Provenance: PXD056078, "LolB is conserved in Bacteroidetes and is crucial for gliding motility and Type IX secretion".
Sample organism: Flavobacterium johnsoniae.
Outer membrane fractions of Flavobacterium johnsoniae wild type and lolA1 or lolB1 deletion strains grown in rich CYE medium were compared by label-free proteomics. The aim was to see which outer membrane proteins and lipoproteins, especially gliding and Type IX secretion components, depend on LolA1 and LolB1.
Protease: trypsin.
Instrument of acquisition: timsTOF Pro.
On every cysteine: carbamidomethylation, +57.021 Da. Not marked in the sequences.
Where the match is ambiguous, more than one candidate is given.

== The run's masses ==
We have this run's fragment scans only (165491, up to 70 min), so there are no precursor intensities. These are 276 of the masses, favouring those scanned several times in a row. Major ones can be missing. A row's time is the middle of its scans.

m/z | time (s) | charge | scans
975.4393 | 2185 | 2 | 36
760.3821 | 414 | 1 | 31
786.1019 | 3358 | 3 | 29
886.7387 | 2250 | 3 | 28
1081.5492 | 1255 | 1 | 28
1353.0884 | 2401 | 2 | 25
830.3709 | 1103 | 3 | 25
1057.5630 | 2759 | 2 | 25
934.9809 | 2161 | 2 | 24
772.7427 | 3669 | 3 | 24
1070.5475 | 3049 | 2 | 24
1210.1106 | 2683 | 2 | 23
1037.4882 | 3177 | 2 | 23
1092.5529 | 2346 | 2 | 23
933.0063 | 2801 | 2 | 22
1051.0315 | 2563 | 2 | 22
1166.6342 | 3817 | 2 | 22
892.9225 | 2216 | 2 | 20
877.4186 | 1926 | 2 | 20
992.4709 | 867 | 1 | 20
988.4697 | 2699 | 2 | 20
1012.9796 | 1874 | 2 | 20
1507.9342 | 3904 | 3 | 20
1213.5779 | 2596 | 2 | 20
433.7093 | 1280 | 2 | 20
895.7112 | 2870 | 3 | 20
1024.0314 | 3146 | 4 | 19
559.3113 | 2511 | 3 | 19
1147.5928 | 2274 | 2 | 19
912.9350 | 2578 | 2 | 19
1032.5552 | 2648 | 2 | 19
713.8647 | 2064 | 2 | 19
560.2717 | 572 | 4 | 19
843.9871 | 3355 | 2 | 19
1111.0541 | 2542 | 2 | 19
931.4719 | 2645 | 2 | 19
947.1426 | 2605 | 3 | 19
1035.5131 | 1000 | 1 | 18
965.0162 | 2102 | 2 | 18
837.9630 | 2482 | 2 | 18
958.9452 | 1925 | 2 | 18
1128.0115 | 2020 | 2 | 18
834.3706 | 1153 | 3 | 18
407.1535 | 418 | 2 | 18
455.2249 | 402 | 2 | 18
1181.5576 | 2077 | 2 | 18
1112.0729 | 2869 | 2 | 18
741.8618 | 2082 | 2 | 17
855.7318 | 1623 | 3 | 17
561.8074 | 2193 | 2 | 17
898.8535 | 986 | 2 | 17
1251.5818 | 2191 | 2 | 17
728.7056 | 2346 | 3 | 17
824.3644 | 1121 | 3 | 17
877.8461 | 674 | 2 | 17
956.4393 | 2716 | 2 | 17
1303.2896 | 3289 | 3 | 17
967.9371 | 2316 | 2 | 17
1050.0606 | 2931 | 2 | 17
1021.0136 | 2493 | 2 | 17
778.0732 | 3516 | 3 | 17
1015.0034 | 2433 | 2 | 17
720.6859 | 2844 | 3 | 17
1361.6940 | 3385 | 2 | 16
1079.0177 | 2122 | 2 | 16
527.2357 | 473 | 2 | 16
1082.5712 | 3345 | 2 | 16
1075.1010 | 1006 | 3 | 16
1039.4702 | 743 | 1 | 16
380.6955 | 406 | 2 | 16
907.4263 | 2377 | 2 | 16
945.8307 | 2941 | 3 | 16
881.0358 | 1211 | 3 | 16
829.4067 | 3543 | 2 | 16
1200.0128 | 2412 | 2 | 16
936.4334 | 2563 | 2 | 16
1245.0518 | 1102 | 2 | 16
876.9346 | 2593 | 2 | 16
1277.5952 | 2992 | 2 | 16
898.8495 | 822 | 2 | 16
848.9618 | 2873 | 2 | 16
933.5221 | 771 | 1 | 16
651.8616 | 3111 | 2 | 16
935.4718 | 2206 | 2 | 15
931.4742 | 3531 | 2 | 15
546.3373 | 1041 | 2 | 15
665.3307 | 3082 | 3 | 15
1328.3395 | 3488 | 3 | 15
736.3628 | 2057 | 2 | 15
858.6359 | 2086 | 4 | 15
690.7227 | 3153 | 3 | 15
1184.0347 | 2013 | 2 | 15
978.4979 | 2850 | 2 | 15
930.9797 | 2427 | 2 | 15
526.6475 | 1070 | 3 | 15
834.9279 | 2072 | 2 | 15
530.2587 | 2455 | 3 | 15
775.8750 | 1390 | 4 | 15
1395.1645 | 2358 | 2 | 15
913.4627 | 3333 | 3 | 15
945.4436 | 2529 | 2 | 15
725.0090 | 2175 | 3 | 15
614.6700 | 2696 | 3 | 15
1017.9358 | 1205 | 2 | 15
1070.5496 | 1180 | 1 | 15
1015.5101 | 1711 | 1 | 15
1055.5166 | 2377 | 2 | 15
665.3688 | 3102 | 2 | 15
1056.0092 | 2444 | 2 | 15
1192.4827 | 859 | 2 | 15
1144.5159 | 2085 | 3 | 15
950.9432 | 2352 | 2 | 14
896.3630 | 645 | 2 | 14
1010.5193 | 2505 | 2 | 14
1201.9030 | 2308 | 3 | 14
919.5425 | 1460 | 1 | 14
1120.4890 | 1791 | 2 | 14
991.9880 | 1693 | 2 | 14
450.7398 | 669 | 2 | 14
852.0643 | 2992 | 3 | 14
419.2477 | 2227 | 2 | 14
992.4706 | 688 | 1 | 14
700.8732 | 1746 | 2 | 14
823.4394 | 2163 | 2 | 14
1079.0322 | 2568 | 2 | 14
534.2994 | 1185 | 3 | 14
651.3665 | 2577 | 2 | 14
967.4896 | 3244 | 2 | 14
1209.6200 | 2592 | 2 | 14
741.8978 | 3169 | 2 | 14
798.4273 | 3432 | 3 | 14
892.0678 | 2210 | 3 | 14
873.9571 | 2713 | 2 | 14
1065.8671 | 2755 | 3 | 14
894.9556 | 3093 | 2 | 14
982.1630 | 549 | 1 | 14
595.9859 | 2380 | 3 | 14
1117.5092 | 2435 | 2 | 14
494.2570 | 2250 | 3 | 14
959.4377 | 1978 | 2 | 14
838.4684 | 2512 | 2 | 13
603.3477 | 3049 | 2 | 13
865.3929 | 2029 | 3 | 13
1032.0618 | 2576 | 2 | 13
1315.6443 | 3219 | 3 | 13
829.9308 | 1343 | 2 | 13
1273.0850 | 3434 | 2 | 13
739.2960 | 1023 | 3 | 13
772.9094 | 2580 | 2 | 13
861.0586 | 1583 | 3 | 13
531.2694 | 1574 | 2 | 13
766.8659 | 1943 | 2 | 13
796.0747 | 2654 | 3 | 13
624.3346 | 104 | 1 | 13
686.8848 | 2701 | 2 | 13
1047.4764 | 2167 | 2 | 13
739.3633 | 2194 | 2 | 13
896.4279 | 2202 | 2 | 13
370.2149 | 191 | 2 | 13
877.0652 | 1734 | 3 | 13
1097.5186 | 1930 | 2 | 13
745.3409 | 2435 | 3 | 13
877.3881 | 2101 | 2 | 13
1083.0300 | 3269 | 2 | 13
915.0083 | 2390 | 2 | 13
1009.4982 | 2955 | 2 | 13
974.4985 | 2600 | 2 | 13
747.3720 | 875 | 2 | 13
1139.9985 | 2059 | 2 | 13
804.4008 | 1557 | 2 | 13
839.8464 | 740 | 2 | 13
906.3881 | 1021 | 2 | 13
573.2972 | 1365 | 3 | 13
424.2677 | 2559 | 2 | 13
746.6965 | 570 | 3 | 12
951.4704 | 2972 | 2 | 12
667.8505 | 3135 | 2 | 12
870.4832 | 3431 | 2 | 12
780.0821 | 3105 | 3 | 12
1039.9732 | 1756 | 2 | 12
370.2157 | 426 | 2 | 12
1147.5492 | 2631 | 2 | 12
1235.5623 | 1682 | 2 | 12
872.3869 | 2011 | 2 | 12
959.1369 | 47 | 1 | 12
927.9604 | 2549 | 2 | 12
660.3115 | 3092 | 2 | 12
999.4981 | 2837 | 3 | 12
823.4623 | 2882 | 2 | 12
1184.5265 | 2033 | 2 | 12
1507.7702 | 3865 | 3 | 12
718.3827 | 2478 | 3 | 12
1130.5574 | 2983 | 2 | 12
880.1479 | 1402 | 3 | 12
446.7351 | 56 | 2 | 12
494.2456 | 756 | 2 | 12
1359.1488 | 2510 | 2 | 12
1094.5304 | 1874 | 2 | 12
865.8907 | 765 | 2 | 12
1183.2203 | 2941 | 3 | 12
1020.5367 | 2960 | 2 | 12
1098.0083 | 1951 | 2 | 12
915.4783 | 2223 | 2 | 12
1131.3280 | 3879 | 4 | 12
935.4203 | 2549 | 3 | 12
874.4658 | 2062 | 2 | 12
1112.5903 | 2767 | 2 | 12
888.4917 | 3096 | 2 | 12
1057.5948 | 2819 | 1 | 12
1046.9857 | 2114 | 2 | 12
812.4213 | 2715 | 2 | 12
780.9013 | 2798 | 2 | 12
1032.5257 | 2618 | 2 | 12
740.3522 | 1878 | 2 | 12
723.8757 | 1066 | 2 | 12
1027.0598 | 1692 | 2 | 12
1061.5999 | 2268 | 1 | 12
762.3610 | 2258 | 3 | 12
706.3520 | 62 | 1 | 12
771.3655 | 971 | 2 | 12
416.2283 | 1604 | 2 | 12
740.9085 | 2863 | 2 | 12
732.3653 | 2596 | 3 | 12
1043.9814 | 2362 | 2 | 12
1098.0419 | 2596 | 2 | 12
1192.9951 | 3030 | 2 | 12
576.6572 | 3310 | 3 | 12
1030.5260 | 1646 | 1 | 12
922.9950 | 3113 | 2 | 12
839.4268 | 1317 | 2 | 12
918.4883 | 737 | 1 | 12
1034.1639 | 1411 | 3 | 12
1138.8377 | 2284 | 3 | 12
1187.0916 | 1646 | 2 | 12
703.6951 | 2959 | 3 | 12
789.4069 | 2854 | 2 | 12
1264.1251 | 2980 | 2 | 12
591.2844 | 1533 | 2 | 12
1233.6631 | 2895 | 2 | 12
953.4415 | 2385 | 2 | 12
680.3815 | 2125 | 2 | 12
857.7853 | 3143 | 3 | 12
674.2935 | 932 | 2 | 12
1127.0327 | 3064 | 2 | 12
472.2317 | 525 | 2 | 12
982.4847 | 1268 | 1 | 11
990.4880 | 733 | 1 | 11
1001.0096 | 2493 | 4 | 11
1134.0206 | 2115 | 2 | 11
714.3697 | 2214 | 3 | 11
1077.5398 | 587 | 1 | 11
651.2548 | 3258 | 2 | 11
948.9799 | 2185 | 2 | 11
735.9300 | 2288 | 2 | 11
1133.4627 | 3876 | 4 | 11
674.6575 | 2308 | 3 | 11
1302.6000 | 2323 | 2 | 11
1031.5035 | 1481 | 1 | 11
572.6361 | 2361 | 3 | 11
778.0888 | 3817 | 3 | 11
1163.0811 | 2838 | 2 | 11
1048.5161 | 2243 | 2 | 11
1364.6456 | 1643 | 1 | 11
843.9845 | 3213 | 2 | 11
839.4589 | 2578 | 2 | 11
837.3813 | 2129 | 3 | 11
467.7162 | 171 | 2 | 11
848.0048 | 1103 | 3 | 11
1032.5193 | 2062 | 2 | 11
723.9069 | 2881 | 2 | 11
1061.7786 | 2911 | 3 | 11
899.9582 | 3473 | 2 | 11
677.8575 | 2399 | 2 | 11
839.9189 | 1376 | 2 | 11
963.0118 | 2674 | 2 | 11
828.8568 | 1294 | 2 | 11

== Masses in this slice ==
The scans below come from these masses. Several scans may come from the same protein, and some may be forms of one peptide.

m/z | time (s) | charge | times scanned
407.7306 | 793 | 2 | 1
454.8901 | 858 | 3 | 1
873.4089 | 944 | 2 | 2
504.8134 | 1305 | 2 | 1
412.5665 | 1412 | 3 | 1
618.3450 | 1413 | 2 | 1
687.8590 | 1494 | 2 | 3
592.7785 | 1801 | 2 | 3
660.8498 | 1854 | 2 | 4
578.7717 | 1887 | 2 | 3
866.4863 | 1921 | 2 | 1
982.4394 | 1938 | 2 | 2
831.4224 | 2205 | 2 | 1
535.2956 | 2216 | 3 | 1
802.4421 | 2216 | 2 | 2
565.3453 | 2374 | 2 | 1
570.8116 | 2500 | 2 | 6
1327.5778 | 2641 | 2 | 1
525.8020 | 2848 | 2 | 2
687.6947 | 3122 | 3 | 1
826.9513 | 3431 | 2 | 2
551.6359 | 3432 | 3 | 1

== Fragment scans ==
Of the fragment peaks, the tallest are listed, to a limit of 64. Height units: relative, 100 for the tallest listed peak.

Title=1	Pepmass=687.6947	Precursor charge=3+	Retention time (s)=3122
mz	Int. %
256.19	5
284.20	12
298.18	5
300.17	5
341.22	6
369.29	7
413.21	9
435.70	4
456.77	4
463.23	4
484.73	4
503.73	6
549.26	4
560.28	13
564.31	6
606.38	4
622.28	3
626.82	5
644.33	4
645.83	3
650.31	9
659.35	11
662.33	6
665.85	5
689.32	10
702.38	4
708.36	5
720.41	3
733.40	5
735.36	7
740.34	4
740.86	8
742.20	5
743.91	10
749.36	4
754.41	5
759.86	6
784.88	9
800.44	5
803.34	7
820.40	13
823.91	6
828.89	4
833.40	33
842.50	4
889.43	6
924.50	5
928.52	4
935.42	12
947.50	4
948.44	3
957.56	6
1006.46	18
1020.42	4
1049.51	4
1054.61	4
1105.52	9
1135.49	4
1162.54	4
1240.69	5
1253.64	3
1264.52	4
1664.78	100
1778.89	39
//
Candidate: LGLLPSLDFVADASGTHYGK
Reliability: 0.90
Fragment assignments: 284.20 (b3) | 413.21 (internal PSLD) | 503.73 (y10(2+)) | 560.28 (internal PSLDF) | 644.33 (y6-H2O) | 662.33 (y6) | 740.86 (y14(2+)) | 749.36 (y7) | 820.40 (y8) | 823.91 (y16-H2O(2+)) | 889.43 (y17(2+)) | 935.42 (y9) | 1006.46 (y10) | 1105.52 (y11) | 1664.78 (y16)

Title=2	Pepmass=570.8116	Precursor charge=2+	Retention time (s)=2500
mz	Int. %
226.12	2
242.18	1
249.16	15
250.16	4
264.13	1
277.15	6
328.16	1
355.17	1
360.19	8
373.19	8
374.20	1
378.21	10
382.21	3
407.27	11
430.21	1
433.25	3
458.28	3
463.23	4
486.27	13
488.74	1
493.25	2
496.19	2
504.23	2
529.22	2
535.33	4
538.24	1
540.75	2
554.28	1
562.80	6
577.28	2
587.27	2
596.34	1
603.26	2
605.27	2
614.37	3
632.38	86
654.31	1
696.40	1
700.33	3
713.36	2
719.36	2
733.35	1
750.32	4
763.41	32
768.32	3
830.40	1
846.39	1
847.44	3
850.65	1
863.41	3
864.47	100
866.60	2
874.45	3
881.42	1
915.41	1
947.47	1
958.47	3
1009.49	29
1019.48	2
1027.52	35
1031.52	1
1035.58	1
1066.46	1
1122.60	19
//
Candidate: IYTMPQFLK
Reliability: 0.99
Fragment assignments: 226.12 (internal PQ) | 242.18 (y2-H2O) | 249.16 (a2) | 277.15 (b2) | 360.19 (b3-H2O) | 373.19 (internal PQF) | 378.21 (b3) | 382.21 (y6(2+)) | 407.27 (y3) | 486.27 (internal PQFL) | 504.23 (internal MPQF) | 535.33 (y4) | 632.38 (y5) | 763.41 (y6) | 847.44 (y7-NH3) | 863.41 (b7-H2O) | 864.47 (y7) | 881.42 (b7) | 1027.52 (y8)

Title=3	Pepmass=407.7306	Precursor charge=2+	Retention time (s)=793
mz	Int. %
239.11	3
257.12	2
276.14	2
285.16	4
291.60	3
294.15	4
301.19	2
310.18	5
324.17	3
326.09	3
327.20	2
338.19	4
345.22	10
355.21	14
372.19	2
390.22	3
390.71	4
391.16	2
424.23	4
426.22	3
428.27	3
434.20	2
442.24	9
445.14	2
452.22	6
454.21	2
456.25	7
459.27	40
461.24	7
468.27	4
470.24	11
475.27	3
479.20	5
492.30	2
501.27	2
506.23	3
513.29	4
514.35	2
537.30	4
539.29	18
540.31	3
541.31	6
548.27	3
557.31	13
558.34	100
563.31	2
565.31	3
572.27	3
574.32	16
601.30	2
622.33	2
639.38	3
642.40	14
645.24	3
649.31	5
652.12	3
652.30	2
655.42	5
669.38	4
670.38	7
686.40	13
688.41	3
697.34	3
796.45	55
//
Candidate: QQVNIGR
Reliability: 0.95
Fragment assignments: 285.16 (internal NIG) | 345.22 (y3) | 442.24 (y4-NH3) | 452.22 (b4-H2O) | 459.27 (y4) | 470.24 (b4) | 541.31 (y5-NH3) | 558.34 (y5) | 565.31 (b5-H2O) | 622.33 (b6-H2O) | 686.40 (y6)

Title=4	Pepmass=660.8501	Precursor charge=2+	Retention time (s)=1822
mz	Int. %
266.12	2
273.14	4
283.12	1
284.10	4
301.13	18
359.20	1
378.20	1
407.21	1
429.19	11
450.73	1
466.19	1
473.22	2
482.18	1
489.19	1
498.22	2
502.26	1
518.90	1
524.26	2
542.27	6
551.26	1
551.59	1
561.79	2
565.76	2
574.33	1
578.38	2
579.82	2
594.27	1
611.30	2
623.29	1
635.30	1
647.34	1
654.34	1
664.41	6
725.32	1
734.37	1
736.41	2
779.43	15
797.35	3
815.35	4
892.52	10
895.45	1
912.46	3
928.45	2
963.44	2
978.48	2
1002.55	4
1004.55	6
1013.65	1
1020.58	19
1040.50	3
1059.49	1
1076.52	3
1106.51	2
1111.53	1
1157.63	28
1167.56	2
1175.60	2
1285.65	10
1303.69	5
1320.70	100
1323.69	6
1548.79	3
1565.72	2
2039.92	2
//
Candidate: unidentified

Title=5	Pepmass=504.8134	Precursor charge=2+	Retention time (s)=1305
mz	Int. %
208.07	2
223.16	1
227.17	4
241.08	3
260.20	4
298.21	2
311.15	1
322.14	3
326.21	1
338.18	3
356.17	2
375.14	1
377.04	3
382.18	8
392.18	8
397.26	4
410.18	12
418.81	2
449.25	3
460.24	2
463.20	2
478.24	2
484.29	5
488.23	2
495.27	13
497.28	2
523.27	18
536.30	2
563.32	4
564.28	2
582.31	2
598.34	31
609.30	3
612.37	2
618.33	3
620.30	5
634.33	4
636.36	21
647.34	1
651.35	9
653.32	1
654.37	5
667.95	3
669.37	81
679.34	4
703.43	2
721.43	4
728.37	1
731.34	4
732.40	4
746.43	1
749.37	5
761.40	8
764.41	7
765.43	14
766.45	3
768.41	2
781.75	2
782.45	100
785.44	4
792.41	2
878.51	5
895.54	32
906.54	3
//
Candidate: ILIANSHLK
Reliability: 0.99
Fragment assignments: 227.17 (b2) | 260.20 (y2) | 298.21 (internal LIA) | 338.18 (internal SHL) | 397.26 (y3) | 410.18 (internal ANSH) | 484.29 (y4) | 598.34 (y5) | 612.37 (b6) | 651.35 (y6-H2O) | 669.37 (y6) | 732.40 (b7-NH3) | 765.43 (y7-NH3) | 782.45 (y7) | 878.51 (y8-NH3) | 895.54 (y8)

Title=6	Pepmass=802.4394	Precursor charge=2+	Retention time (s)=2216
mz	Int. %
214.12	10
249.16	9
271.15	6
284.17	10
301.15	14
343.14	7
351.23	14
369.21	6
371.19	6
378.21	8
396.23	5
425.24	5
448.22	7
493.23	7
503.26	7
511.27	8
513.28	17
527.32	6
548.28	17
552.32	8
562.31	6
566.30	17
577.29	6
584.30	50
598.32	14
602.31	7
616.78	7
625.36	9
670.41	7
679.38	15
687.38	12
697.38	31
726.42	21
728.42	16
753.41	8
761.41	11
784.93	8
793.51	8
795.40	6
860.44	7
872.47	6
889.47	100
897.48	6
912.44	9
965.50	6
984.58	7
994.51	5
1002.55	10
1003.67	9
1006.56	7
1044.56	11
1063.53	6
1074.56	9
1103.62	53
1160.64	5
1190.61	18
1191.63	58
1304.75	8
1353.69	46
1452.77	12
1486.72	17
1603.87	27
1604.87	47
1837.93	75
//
Candidate: VNSISTIYTLDIHK
Reliability: 0.99
Fragment assignments: 214.12 (b2) | 284.17 (y2) | 301.15 (b3) | 396.23 (b4-H2O) | 584.30 (b6-H2O) | 602.31 (b6) | 625.36 (y5) | 687.38 (y12-NH3(2+)) | 697.38 (b7-H2O) | 726.42 (y6) | 860.44 (b8-H2O) | 889.47 (y7) | 1002.55 (y8) | 1074.56 (b10-H2O) | 1103.62 (y9) | 1190.61 (b11-NH3) | 1603.87 (precursor) | 1604.87 (precursor isotope)

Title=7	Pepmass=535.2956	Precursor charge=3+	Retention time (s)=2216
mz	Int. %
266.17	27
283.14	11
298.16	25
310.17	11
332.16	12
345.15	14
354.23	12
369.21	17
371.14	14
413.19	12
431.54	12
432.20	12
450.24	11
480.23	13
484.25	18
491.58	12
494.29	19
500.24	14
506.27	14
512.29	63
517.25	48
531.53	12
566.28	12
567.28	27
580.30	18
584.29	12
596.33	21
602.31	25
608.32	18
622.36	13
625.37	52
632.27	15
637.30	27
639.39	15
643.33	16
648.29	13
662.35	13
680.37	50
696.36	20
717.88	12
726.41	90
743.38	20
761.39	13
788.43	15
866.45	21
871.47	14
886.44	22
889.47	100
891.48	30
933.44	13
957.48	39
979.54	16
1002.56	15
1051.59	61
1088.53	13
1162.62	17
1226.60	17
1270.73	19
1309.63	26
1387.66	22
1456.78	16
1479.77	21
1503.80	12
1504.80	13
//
Same neutral mass as scan 6, at another charge and at about the same time. The peaks in common include that scan's b6, y5, y6, y7 and y8.
Candidate: VNSISTIYTLDIHK
Reliability: 0.90
Fragment assignments: 283.14 (b3-H2O) | 512.29 (y4) | 602.31 (b6) | 625.37 (y5) | 726.41 (y6) | 871.47 (y7-H2O) | 889.47 (y7) | 1002.56 (y8) | 1504.80 (y13)
Apparently also in the isolation window: AM[Oxidation]LANMACSLIEHK (3+, m/z 535.59): 332.16 (b3) | 639.39 (y5) | 648.29 (b6) | 886.44 (y7) | 957.48 (y8)

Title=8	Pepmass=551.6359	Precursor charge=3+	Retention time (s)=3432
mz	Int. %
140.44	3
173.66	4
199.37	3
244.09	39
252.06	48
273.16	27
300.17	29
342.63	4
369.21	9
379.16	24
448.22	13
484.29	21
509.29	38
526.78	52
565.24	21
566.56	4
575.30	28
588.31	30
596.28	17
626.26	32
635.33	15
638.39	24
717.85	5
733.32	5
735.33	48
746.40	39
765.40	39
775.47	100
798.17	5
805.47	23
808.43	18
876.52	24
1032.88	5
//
Candidate: DGAYSAVLTFLPTGLK
Reliability: 0.90
Fragment assignments: 244.09 (b3) | 379.16 (internal GAYS) | 565.24 (b6) | 775.47 (y7) | 876.52 (y8)

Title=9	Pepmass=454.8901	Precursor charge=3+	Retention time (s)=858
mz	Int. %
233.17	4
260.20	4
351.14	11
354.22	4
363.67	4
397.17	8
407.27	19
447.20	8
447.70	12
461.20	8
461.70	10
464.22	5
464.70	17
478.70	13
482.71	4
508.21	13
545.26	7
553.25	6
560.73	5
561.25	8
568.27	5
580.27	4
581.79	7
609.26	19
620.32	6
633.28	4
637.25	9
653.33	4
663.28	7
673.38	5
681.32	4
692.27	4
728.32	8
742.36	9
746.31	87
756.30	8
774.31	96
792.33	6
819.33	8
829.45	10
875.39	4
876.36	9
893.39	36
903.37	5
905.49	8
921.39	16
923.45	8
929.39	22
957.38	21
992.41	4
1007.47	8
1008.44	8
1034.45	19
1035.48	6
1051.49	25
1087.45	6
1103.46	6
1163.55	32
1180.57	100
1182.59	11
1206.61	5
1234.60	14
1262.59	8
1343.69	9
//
Candidate: no confident match

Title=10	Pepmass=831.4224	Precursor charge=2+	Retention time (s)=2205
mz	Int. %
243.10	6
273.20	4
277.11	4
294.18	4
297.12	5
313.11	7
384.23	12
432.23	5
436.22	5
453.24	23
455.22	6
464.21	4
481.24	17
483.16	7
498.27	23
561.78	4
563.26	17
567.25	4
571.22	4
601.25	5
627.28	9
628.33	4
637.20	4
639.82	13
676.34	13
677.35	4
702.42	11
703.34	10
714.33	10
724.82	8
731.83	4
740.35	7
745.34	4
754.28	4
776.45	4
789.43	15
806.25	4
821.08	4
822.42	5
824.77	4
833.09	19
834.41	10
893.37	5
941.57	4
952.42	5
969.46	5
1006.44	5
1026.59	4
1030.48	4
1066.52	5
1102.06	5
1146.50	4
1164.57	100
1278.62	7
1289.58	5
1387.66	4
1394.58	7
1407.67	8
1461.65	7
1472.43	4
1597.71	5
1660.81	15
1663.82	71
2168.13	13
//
Candidate: AIAQNPDYLIMQER
Reliability: 0.90
Fragment assignments: 384.23 (b4) | 432.23 (y3) | 481.24 (b5-NH3) | 498.27 (b5) | 563.26 (y4) | 639.82 (y10(2+)) | 676.34 (y5) | 789.43 (y6) | 822.42 (precursor-H2O(2+)) | 969.46 (b9-NH3) | 1164.57 (y9) | 1278.62 (y10)

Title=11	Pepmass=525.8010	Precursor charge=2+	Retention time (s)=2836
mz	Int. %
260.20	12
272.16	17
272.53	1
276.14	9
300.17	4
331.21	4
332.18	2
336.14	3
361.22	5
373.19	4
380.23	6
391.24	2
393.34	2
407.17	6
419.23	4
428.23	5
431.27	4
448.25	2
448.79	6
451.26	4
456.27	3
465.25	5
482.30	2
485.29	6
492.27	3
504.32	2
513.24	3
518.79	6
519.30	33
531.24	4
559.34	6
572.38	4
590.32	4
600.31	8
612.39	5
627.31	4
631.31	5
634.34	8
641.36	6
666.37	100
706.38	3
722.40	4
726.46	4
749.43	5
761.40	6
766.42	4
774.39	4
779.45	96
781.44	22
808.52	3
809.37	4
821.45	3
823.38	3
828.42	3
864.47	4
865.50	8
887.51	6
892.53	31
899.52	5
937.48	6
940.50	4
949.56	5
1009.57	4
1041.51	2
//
Candidate: TGILFAGMLK
Reliability: 0.99
Fragment assignments: 260.20 (y2) | 272.16 (b3) | 276.14 (internal FAG) | 373.19 (internal AGML) | 391.24 (y3) | 407.17 (internal FAGM) | 448.25 (y4) | 519.30 (y5) | 666.37 (y6) | 779.45 (y7) | 892.53 (y8) | 949.56 (y9)

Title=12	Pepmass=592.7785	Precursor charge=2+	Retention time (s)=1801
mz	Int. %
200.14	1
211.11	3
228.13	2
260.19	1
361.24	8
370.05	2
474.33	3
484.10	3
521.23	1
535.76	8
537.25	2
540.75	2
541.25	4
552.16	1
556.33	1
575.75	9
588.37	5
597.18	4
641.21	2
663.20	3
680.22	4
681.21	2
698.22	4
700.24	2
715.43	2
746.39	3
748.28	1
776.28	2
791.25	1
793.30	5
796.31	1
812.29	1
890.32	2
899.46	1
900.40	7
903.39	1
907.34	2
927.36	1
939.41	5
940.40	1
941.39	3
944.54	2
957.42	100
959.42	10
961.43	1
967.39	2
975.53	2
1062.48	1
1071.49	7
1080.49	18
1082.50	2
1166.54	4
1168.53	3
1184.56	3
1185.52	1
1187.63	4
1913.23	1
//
Candidate: not identified

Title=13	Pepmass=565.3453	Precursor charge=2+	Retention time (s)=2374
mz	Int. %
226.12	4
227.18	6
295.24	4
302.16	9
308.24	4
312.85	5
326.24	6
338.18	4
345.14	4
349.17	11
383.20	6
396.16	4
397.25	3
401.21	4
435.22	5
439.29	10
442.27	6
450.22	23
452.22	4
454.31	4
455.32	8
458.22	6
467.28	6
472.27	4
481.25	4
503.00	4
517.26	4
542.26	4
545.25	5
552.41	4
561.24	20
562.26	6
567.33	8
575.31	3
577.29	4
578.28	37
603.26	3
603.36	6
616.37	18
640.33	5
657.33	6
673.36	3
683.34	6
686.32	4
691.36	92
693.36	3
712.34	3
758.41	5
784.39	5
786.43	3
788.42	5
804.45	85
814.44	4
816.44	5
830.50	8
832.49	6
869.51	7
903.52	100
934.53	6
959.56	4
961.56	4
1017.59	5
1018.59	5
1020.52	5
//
Candidate: LLVLLQTDSK
Reliability: 0.99
Fragment assignments: 227.18 (b2) | 326.24 (b3) | 349.17 (y3) | 450.22 (y4) | 552.41 (b5) | 578.28 (y5) | 691.36 (y6) | 804.45 (y7) | 903.52 (y8)

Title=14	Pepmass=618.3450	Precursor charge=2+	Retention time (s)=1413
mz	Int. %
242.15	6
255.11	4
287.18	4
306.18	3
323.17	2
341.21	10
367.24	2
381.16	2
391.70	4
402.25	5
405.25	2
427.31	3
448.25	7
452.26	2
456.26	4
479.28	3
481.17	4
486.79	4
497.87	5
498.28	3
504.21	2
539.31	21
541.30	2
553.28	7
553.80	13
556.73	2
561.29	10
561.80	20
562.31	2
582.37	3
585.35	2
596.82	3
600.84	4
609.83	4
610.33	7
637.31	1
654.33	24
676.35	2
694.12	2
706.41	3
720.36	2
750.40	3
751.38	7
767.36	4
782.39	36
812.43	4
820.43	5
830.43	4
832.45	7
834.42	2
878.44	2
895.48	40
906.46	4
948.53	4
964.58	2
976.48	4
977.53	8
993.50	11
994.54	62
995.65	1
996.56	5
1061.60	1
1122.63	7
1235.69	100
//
Candidate: LQVLQDHINR
Reliability: 0.99
Fragment assignments: 242.15 (b2) | 391.70 (y6(2+)) | 402.25 (y3) | 539.31 (y4) | 553.28 (y9-NH3(2+)) | 561.80 (y9(2+)) | 609.83 (precursor-NH3(2+)) | 637.31 (y5-NH3) | 654.33 (y5) | 782.39 (y6) | 878.44 (y7-NH3) | 895.48 (y7) | 977.53 (y8-NH3) | 994.54 (y8) | 1235.69 (precursor)

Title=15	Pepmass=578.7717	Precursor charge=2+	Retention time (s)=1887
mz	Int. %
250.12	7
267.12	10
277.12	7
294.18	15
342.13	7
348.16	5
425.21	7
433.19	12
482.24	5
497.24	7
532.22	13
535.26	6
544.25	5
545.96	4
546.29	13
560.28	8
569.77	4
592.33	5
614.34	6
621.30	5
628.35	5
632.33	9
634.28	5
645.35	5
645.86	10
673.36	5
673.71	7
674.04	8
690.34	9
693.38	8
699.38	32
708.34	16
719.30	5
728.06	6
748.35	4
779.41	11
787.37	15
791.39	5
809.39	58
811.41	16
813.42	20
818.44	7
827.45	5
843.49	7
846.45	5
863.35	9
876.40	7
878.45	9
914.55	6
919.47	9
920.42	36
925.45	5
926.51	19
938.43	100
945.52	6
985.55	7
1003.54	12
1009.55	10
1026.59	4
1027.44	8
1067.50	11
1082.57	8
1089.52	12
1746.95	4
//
Candidate: AFETEPGMFK
Reliability: 0.99
Fragment assignments: 294.18 (y2) | 348.16 (b3) | 425.21 (y3) | 433.19 (internal PGMF) | 482.24 (y4) | 569.77 (precursor-H2O(2+)) | 690.34 (y6-H2O) | 708.34 (y6) | 791.39 (y7-H2O) | 809.39 (y7) | 863.35 (b8) | 920.42 (y8-H2O) | 938.43 (y8) | 1067.50 (y9-H2O)

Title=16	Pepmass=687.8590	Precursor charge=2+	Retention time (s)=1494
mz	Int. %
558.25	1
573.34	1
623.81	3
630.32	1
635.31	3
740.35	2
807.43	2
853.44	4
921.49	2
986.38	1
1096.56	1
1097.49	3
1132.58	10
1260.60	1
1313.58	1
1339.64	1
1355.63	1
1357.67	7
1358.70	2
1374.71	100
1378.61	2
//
Candidate: KNPNNSFEVLGR
Reliability: 0.90
Fragment assignments: 573.34 (y5) | 623.81 (y11(2+)) | 807.43 (y7) | 921.49 (y8) | 1132.58 (y10) | 1374.71 (precursor)

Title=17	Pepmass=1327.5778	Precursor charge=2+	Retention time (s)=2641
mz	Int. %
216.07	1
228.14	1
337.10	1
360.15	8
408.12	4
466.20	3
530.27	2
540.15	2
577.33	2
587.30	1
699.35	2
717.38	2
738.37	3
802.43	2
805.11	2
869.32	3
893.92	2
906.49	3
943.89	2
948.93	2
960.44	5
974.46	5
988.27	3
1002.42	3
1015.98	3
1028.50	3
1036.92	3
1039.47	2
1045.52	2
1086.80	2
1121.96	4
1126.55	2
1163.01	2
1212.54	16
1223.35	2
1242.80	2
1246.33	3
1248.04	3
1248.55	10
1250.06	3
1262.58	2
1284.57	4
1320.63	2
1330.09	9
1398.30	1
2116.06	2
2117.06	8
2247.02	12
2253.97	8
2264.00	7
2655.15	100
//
Candidate: none found

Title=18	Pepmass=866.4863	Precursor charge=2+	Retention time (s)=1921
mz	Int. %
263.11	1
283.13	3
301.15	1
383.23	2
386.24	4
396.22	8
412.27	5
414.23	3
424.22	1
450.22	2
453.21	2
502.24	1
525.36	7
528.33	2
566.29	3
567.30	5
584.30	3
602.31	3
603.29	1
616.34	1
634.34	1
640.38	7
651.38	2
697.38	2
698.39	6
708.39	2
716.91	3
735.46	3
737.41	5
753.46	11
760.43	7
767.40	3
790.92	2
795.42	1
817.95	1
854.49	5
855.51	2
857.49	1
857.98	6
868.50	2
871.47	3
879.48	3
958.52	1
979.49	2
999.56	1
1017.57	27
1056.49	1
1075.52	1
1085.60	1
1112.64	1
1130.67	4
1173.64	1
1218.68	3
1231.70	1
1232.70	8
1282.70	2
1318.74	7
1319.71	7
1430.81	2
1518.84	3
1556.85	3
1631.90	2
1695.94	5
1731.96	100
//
Relative to scan 7, the neutral mass is about 128.09 Da heavier. Shared peaks include that scan's b6. Moved by the same mass: that scan's y4 to 640.38 (y5 here), y5 to 753.46 (y6 here), y6 to 854.49 (y7 here), y7 to 1017.57 (y8 here), y8 to 1130.67 (y9 here).
Candidate: VNSISTIYTLDIHKK
Reliability: 0.99
Fragment assignments: 301.15 (b3) | 386.24 (a4) | 396.22 (b4-H2O) | 412.27 (y3) | 414.23 (b4) | 525.36 (y4) | 584.30 (b6-H2O) | 602.31 (b6) | 640.38 (y5) | 697.38 (b7-H2O) | 735.46 (y6-H2O) | 753.46 (y6) | 854.49 (y7) | 857.49 (precursor-H2O(2+)) | 857.98 (precursor-NH3(2+)) | 999.56 (y8-H2O) | 1017.57 (y8) | 1112.64 (y9-H2O) | 1130.67 (y9) | 1231.70 (y10) | 1318.74 (y11) | 1518.84 (y13) | 1731.96 (precursor)

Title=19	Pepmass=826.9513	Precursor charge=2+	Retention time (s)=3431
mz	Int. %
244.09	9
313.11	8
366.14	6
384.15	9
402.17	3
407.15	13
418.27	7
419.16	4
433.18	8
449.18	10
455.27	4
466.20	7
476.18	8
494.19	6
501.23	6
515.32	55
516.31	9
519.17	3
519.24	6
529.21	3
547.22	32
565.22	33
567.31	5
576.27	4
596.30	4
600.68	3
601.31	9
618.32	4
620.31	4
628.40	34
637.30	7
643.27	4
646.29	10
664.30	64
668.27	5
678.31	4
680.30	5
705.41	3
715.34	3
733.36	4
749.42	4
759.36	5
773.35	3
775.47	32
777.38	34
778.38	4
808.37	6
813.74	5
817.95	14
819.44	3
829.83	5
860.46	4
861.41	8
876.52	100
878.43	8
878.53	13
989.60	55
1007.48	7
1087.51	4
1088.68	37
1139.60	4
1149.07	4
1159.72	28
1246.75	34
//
Same neutral mass as scan 8, at another charge and at about the same time. Shared peaks include scan 8's b3, b6, y7 and y8.
Candidate: DGAYSAVLTFLPTGLK
Reliability: 0.99
Fragment assignments: 244.09 (b3) | 407.15 (b4) | 418.27 (y4) | 476.18 (b5-H2O) | 494.19 (b5) | 515.32 (y5) | 547.22 (b6-H2O) | 565.22 (b6) | 628.40 (y6) | 646.29 (b7-H2O) | 664.30 (b7) | 705.41 (y13(2+)) | 775.47 (y7) | 777.38 (b8) | 817.95 (precursor-H2O(2+)) | 876.52 (y8) | 878.43 (b9) | 989.60 (y9) | 1007.48 (b10-H2O) | 1088.68 (y10) | 1159.72 (y11) | 1246.75 (y12)

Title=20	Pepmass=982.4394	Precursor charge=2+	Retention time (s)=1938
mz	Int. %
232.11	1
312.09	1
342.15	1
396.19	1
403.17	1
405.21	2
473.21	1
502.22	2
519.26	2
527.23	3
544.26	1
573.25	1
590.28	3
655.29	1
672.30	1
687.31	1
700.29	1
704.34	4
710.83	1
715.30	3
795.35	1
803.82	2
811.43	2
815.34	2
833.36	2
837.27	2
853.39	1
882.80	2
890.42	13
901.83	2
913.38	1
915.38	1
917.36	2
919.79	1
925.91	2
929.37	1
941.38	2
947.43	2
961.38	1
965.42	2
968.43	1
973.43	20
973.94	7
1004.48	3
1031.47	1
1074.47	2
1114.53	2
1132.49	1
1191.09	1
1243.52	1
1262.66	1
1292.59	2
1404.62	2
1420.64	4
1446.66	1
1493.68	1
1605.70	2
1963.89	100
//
Candidate: QMVNAQCEIWNANETR
Reliability: 0.99
Fragment assignments: 232.11 (a2) | 342.15 (b3-NH3) | 403.17 (internal CEI) | 405.21 (y3) | 473.21 (b4) | 502.22 (y4-NH3) | 527.23 (b5-NH3) | 544.26 (b5) | 655.29 (b6-NH3) | 672.30 (b6) | 687.31 (y6-NH3) | 704.34 (y6) | 710.83 (y11(2+)) | 890.42 (y7) | 961.38 (b8) | 973.43 (precursor-H2O(2+)) | 973.94 (precursor-NH3(2+)) | 1074.47 (b9) | 1114.53 (y9-H2O) | 1243.52 (b10-NH3) | 1292.59 (y10) | 1420.64 (y11) | 1605.70 (y13) | 1963.89 (precursor)

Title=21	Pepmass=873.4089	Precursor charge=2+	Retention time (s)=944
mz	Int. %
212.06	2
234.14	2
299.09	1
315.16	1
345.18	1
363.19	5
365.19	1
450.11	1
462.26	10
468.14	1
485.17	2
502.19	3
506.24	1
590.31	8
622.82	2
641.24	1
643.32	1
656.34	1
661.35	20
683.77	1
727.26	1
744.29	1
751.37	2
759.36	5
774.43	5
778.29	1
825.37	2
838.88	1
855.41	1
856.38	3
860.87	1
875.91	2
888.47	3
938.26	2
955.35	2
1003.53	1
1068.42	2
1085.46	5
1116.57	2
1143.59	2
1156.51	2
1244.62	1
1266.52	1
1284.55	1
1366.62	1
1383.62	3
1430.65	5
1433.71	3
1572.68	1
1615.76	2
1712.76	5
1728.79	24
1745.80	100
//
Candidate: none found

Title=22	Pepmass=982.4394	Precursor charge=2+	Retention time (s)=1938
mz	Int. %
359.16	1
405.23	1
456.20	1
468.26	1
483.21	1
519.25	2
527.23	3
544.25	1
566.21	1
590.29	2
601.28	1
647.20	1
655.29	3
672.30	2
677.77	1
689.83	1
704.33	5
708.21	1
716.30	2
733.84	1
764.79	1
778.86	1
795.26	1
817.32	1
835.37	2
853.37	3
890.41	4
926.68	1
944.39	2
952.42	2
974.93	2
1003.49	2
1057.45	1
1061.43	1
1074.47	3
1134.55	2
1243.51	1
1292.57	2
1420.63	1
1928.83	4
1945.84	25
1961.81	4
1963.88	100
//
The same precursor as scan 20 and at about the same time. The peaks in common include scan 20's b5, b6, b9, y6, y7, y10 and y11.
Candidate: QMVNAQCEIWNANETR
Reliability: 0.90
Fragment assignments: 519.25 (y4) | 527.23 (b5-NH3) | 544.25 (b5) | 590.29 (y5) | 655.29 (b6-NH3) | 672.30 (b6) | 704.33 (y6) | 890.41 (y7) | 1003.49 (y8) | 1057.45 (b9-NH3) | 1074.47 (b9) | 1243.51 (b10-NH3) | 1292.57 (y10) | 1420.63 (y11) | 1963.88 (precursor)

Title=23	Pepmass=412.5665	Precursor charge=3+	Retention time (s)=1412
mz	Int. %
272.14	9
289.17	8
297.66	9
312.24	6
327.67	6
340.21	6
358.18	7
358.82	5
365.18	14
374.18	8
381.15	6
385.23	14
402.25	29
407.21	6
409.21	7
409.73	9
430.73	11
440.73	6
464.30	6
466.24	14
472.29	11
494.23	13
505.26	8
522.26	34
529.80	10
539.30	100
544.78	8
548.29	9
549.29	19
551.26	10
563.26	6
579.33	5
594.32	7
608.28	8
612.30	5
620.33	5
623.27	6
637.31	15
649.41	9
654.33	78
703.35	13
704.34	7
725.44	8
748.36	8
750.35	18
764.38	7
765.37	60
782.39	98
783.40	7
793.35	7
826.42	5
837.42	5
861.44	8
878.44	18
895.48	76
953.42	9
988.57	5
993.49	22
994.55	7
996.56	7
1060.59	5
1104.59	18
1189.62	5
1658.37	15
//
The same neutral mass as scan 14, in a different charge state and at about the same time. Shared peaks include that scan's y3, y4, y5, y6, y7 and y8.
Candidate: LQVLQDHINR
Reliability: 0.99
Fragment assignments: 272.14 (y2-NH3) | 327.67 (y5(2+)) | 381.15 (internal QDH) | 402.25 (y3) | 409.21 (b7-NH3(2+)) | 494.23 (internal LQDH) | 539.30 (y4) | 637.31 (y5-NH3) | 654.33 (y5) | 764.38 (y6-H2O) | 765.37 (y6-NH3) | 782.39 (y6) | 878.44 (y7-NH3) | 895.48 (y7) | 994.55 (y8) | 1104.59 (y9-H2O)

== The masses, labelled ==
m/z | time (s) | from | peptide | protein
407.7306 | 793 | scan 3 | QQVNIGR | Solute:Na+ symporter, SSS family (A0A1M5HFA0)
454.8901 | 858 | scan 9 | not assigned | -
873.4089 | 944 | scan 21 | not assigned | -
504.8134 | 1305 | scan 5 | ILIANSHLK | Efflux transporter, outer membrane factor (OMF) lipoprotein, NodT family (A0A1M5MXX9)
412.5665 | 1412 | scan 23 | LQVLQDHINR | Uncharacterized domain 1-containing protein (A0A1M5MM07)
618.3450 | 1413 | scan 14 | LQVLQDHINR | Uncharacterized domain 1-containing protein (A0A1M5MM07)
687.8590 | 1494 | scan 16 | KNPNNSFEVLGR | Acyl transferase (A0A1J7CPF5)
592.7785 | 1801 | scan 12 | not assigned | -
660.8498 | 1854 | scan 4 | not assigned | -
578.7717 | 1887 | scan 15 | AFETEPGMFK | Solute:Na+ symporter, SSS family (A0A1M5HFA0)
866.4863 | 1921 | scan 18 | VNSISTIYTLDIHKK | Solute:Na+ symporter, SSS family (A0A1M5HFA0)
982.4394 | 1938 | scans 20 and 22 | QMVNAQCEIWNANETR | Uncharacterized domain 1-containing protein (A0A1M5MM07)
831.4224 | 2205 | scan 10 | AIAQNPDYLIMQER | Efflux transporter, outer membrane factor (OMF) lipoprotein, NodT family (A0A1M5MXX9)
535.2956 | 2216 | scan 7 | VNSISTIYTLDIHK | Solute:Na+ symporter, SSS family (A0A1M5HFA0)
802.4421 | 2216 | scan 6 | VNSISTIYTLDIHK | Solute:Na+ symporter, SSS family (A0A1M5HFA0)
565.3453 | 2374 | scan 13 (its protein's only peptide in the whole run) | LLVLLQTDSK | Transcriptional regulator, AsnC family (A0A1M5Q154) (rests on one peptide)
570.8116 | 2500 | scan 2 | IYTMPQFLK | Solute:Na+ symporter, SSS family (A0A1M5HFA0)
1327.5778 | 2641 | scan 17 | not assigned | -
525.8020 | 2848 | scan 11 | TGILFAGMLK | Solute:Na+ symporter, SSS family (A0A1M5HFA0)
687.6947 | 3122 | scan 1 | LGLLPSLDFVADASGTHYGK | Efflux transporter, outer membrane factor (OMF) lipoprotein, NodT family (A0A1M5MXX9)
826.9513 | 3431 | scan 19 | DGAYSAVLTFLPTGLK | Solute:Na+ symporter, SSS family (A0A1M5HFA0)
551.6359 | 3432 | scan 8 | DGAYSAVLTFLPTGLK | Solute:Na+ symporter, SSS family (A0A1M5HFA0)

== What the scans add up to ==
- Scans 1, 5 and 10: 3 peptides of Efflux transporter, outer membrane factor (OMF) lipoprotein, NodT family (SAMN05444388_104346, A0A1M5MXX9). These scans cover residues 73-95 and 99-118 of its 484 residues.
- Scans 2, 3, 6, 7, 8, 11, 15, 18 and 19: 7 peptides of Solute:Na+ symporter, SSS family (SAMN05444388_101837, A0A1M5HFA0). These scans cover residues 108-116, 293-302, 333-348, 367-381, 391-397 and 528-537 of its 561 residues.
- Scans 14, 20, 22 and 23: 2 peptides of Uncharacterized domain 1-containing protein (SAMN05444388_104207, A0A1M5MM07). These scans cover residues 7-16 and 115-130 of its 150 residues.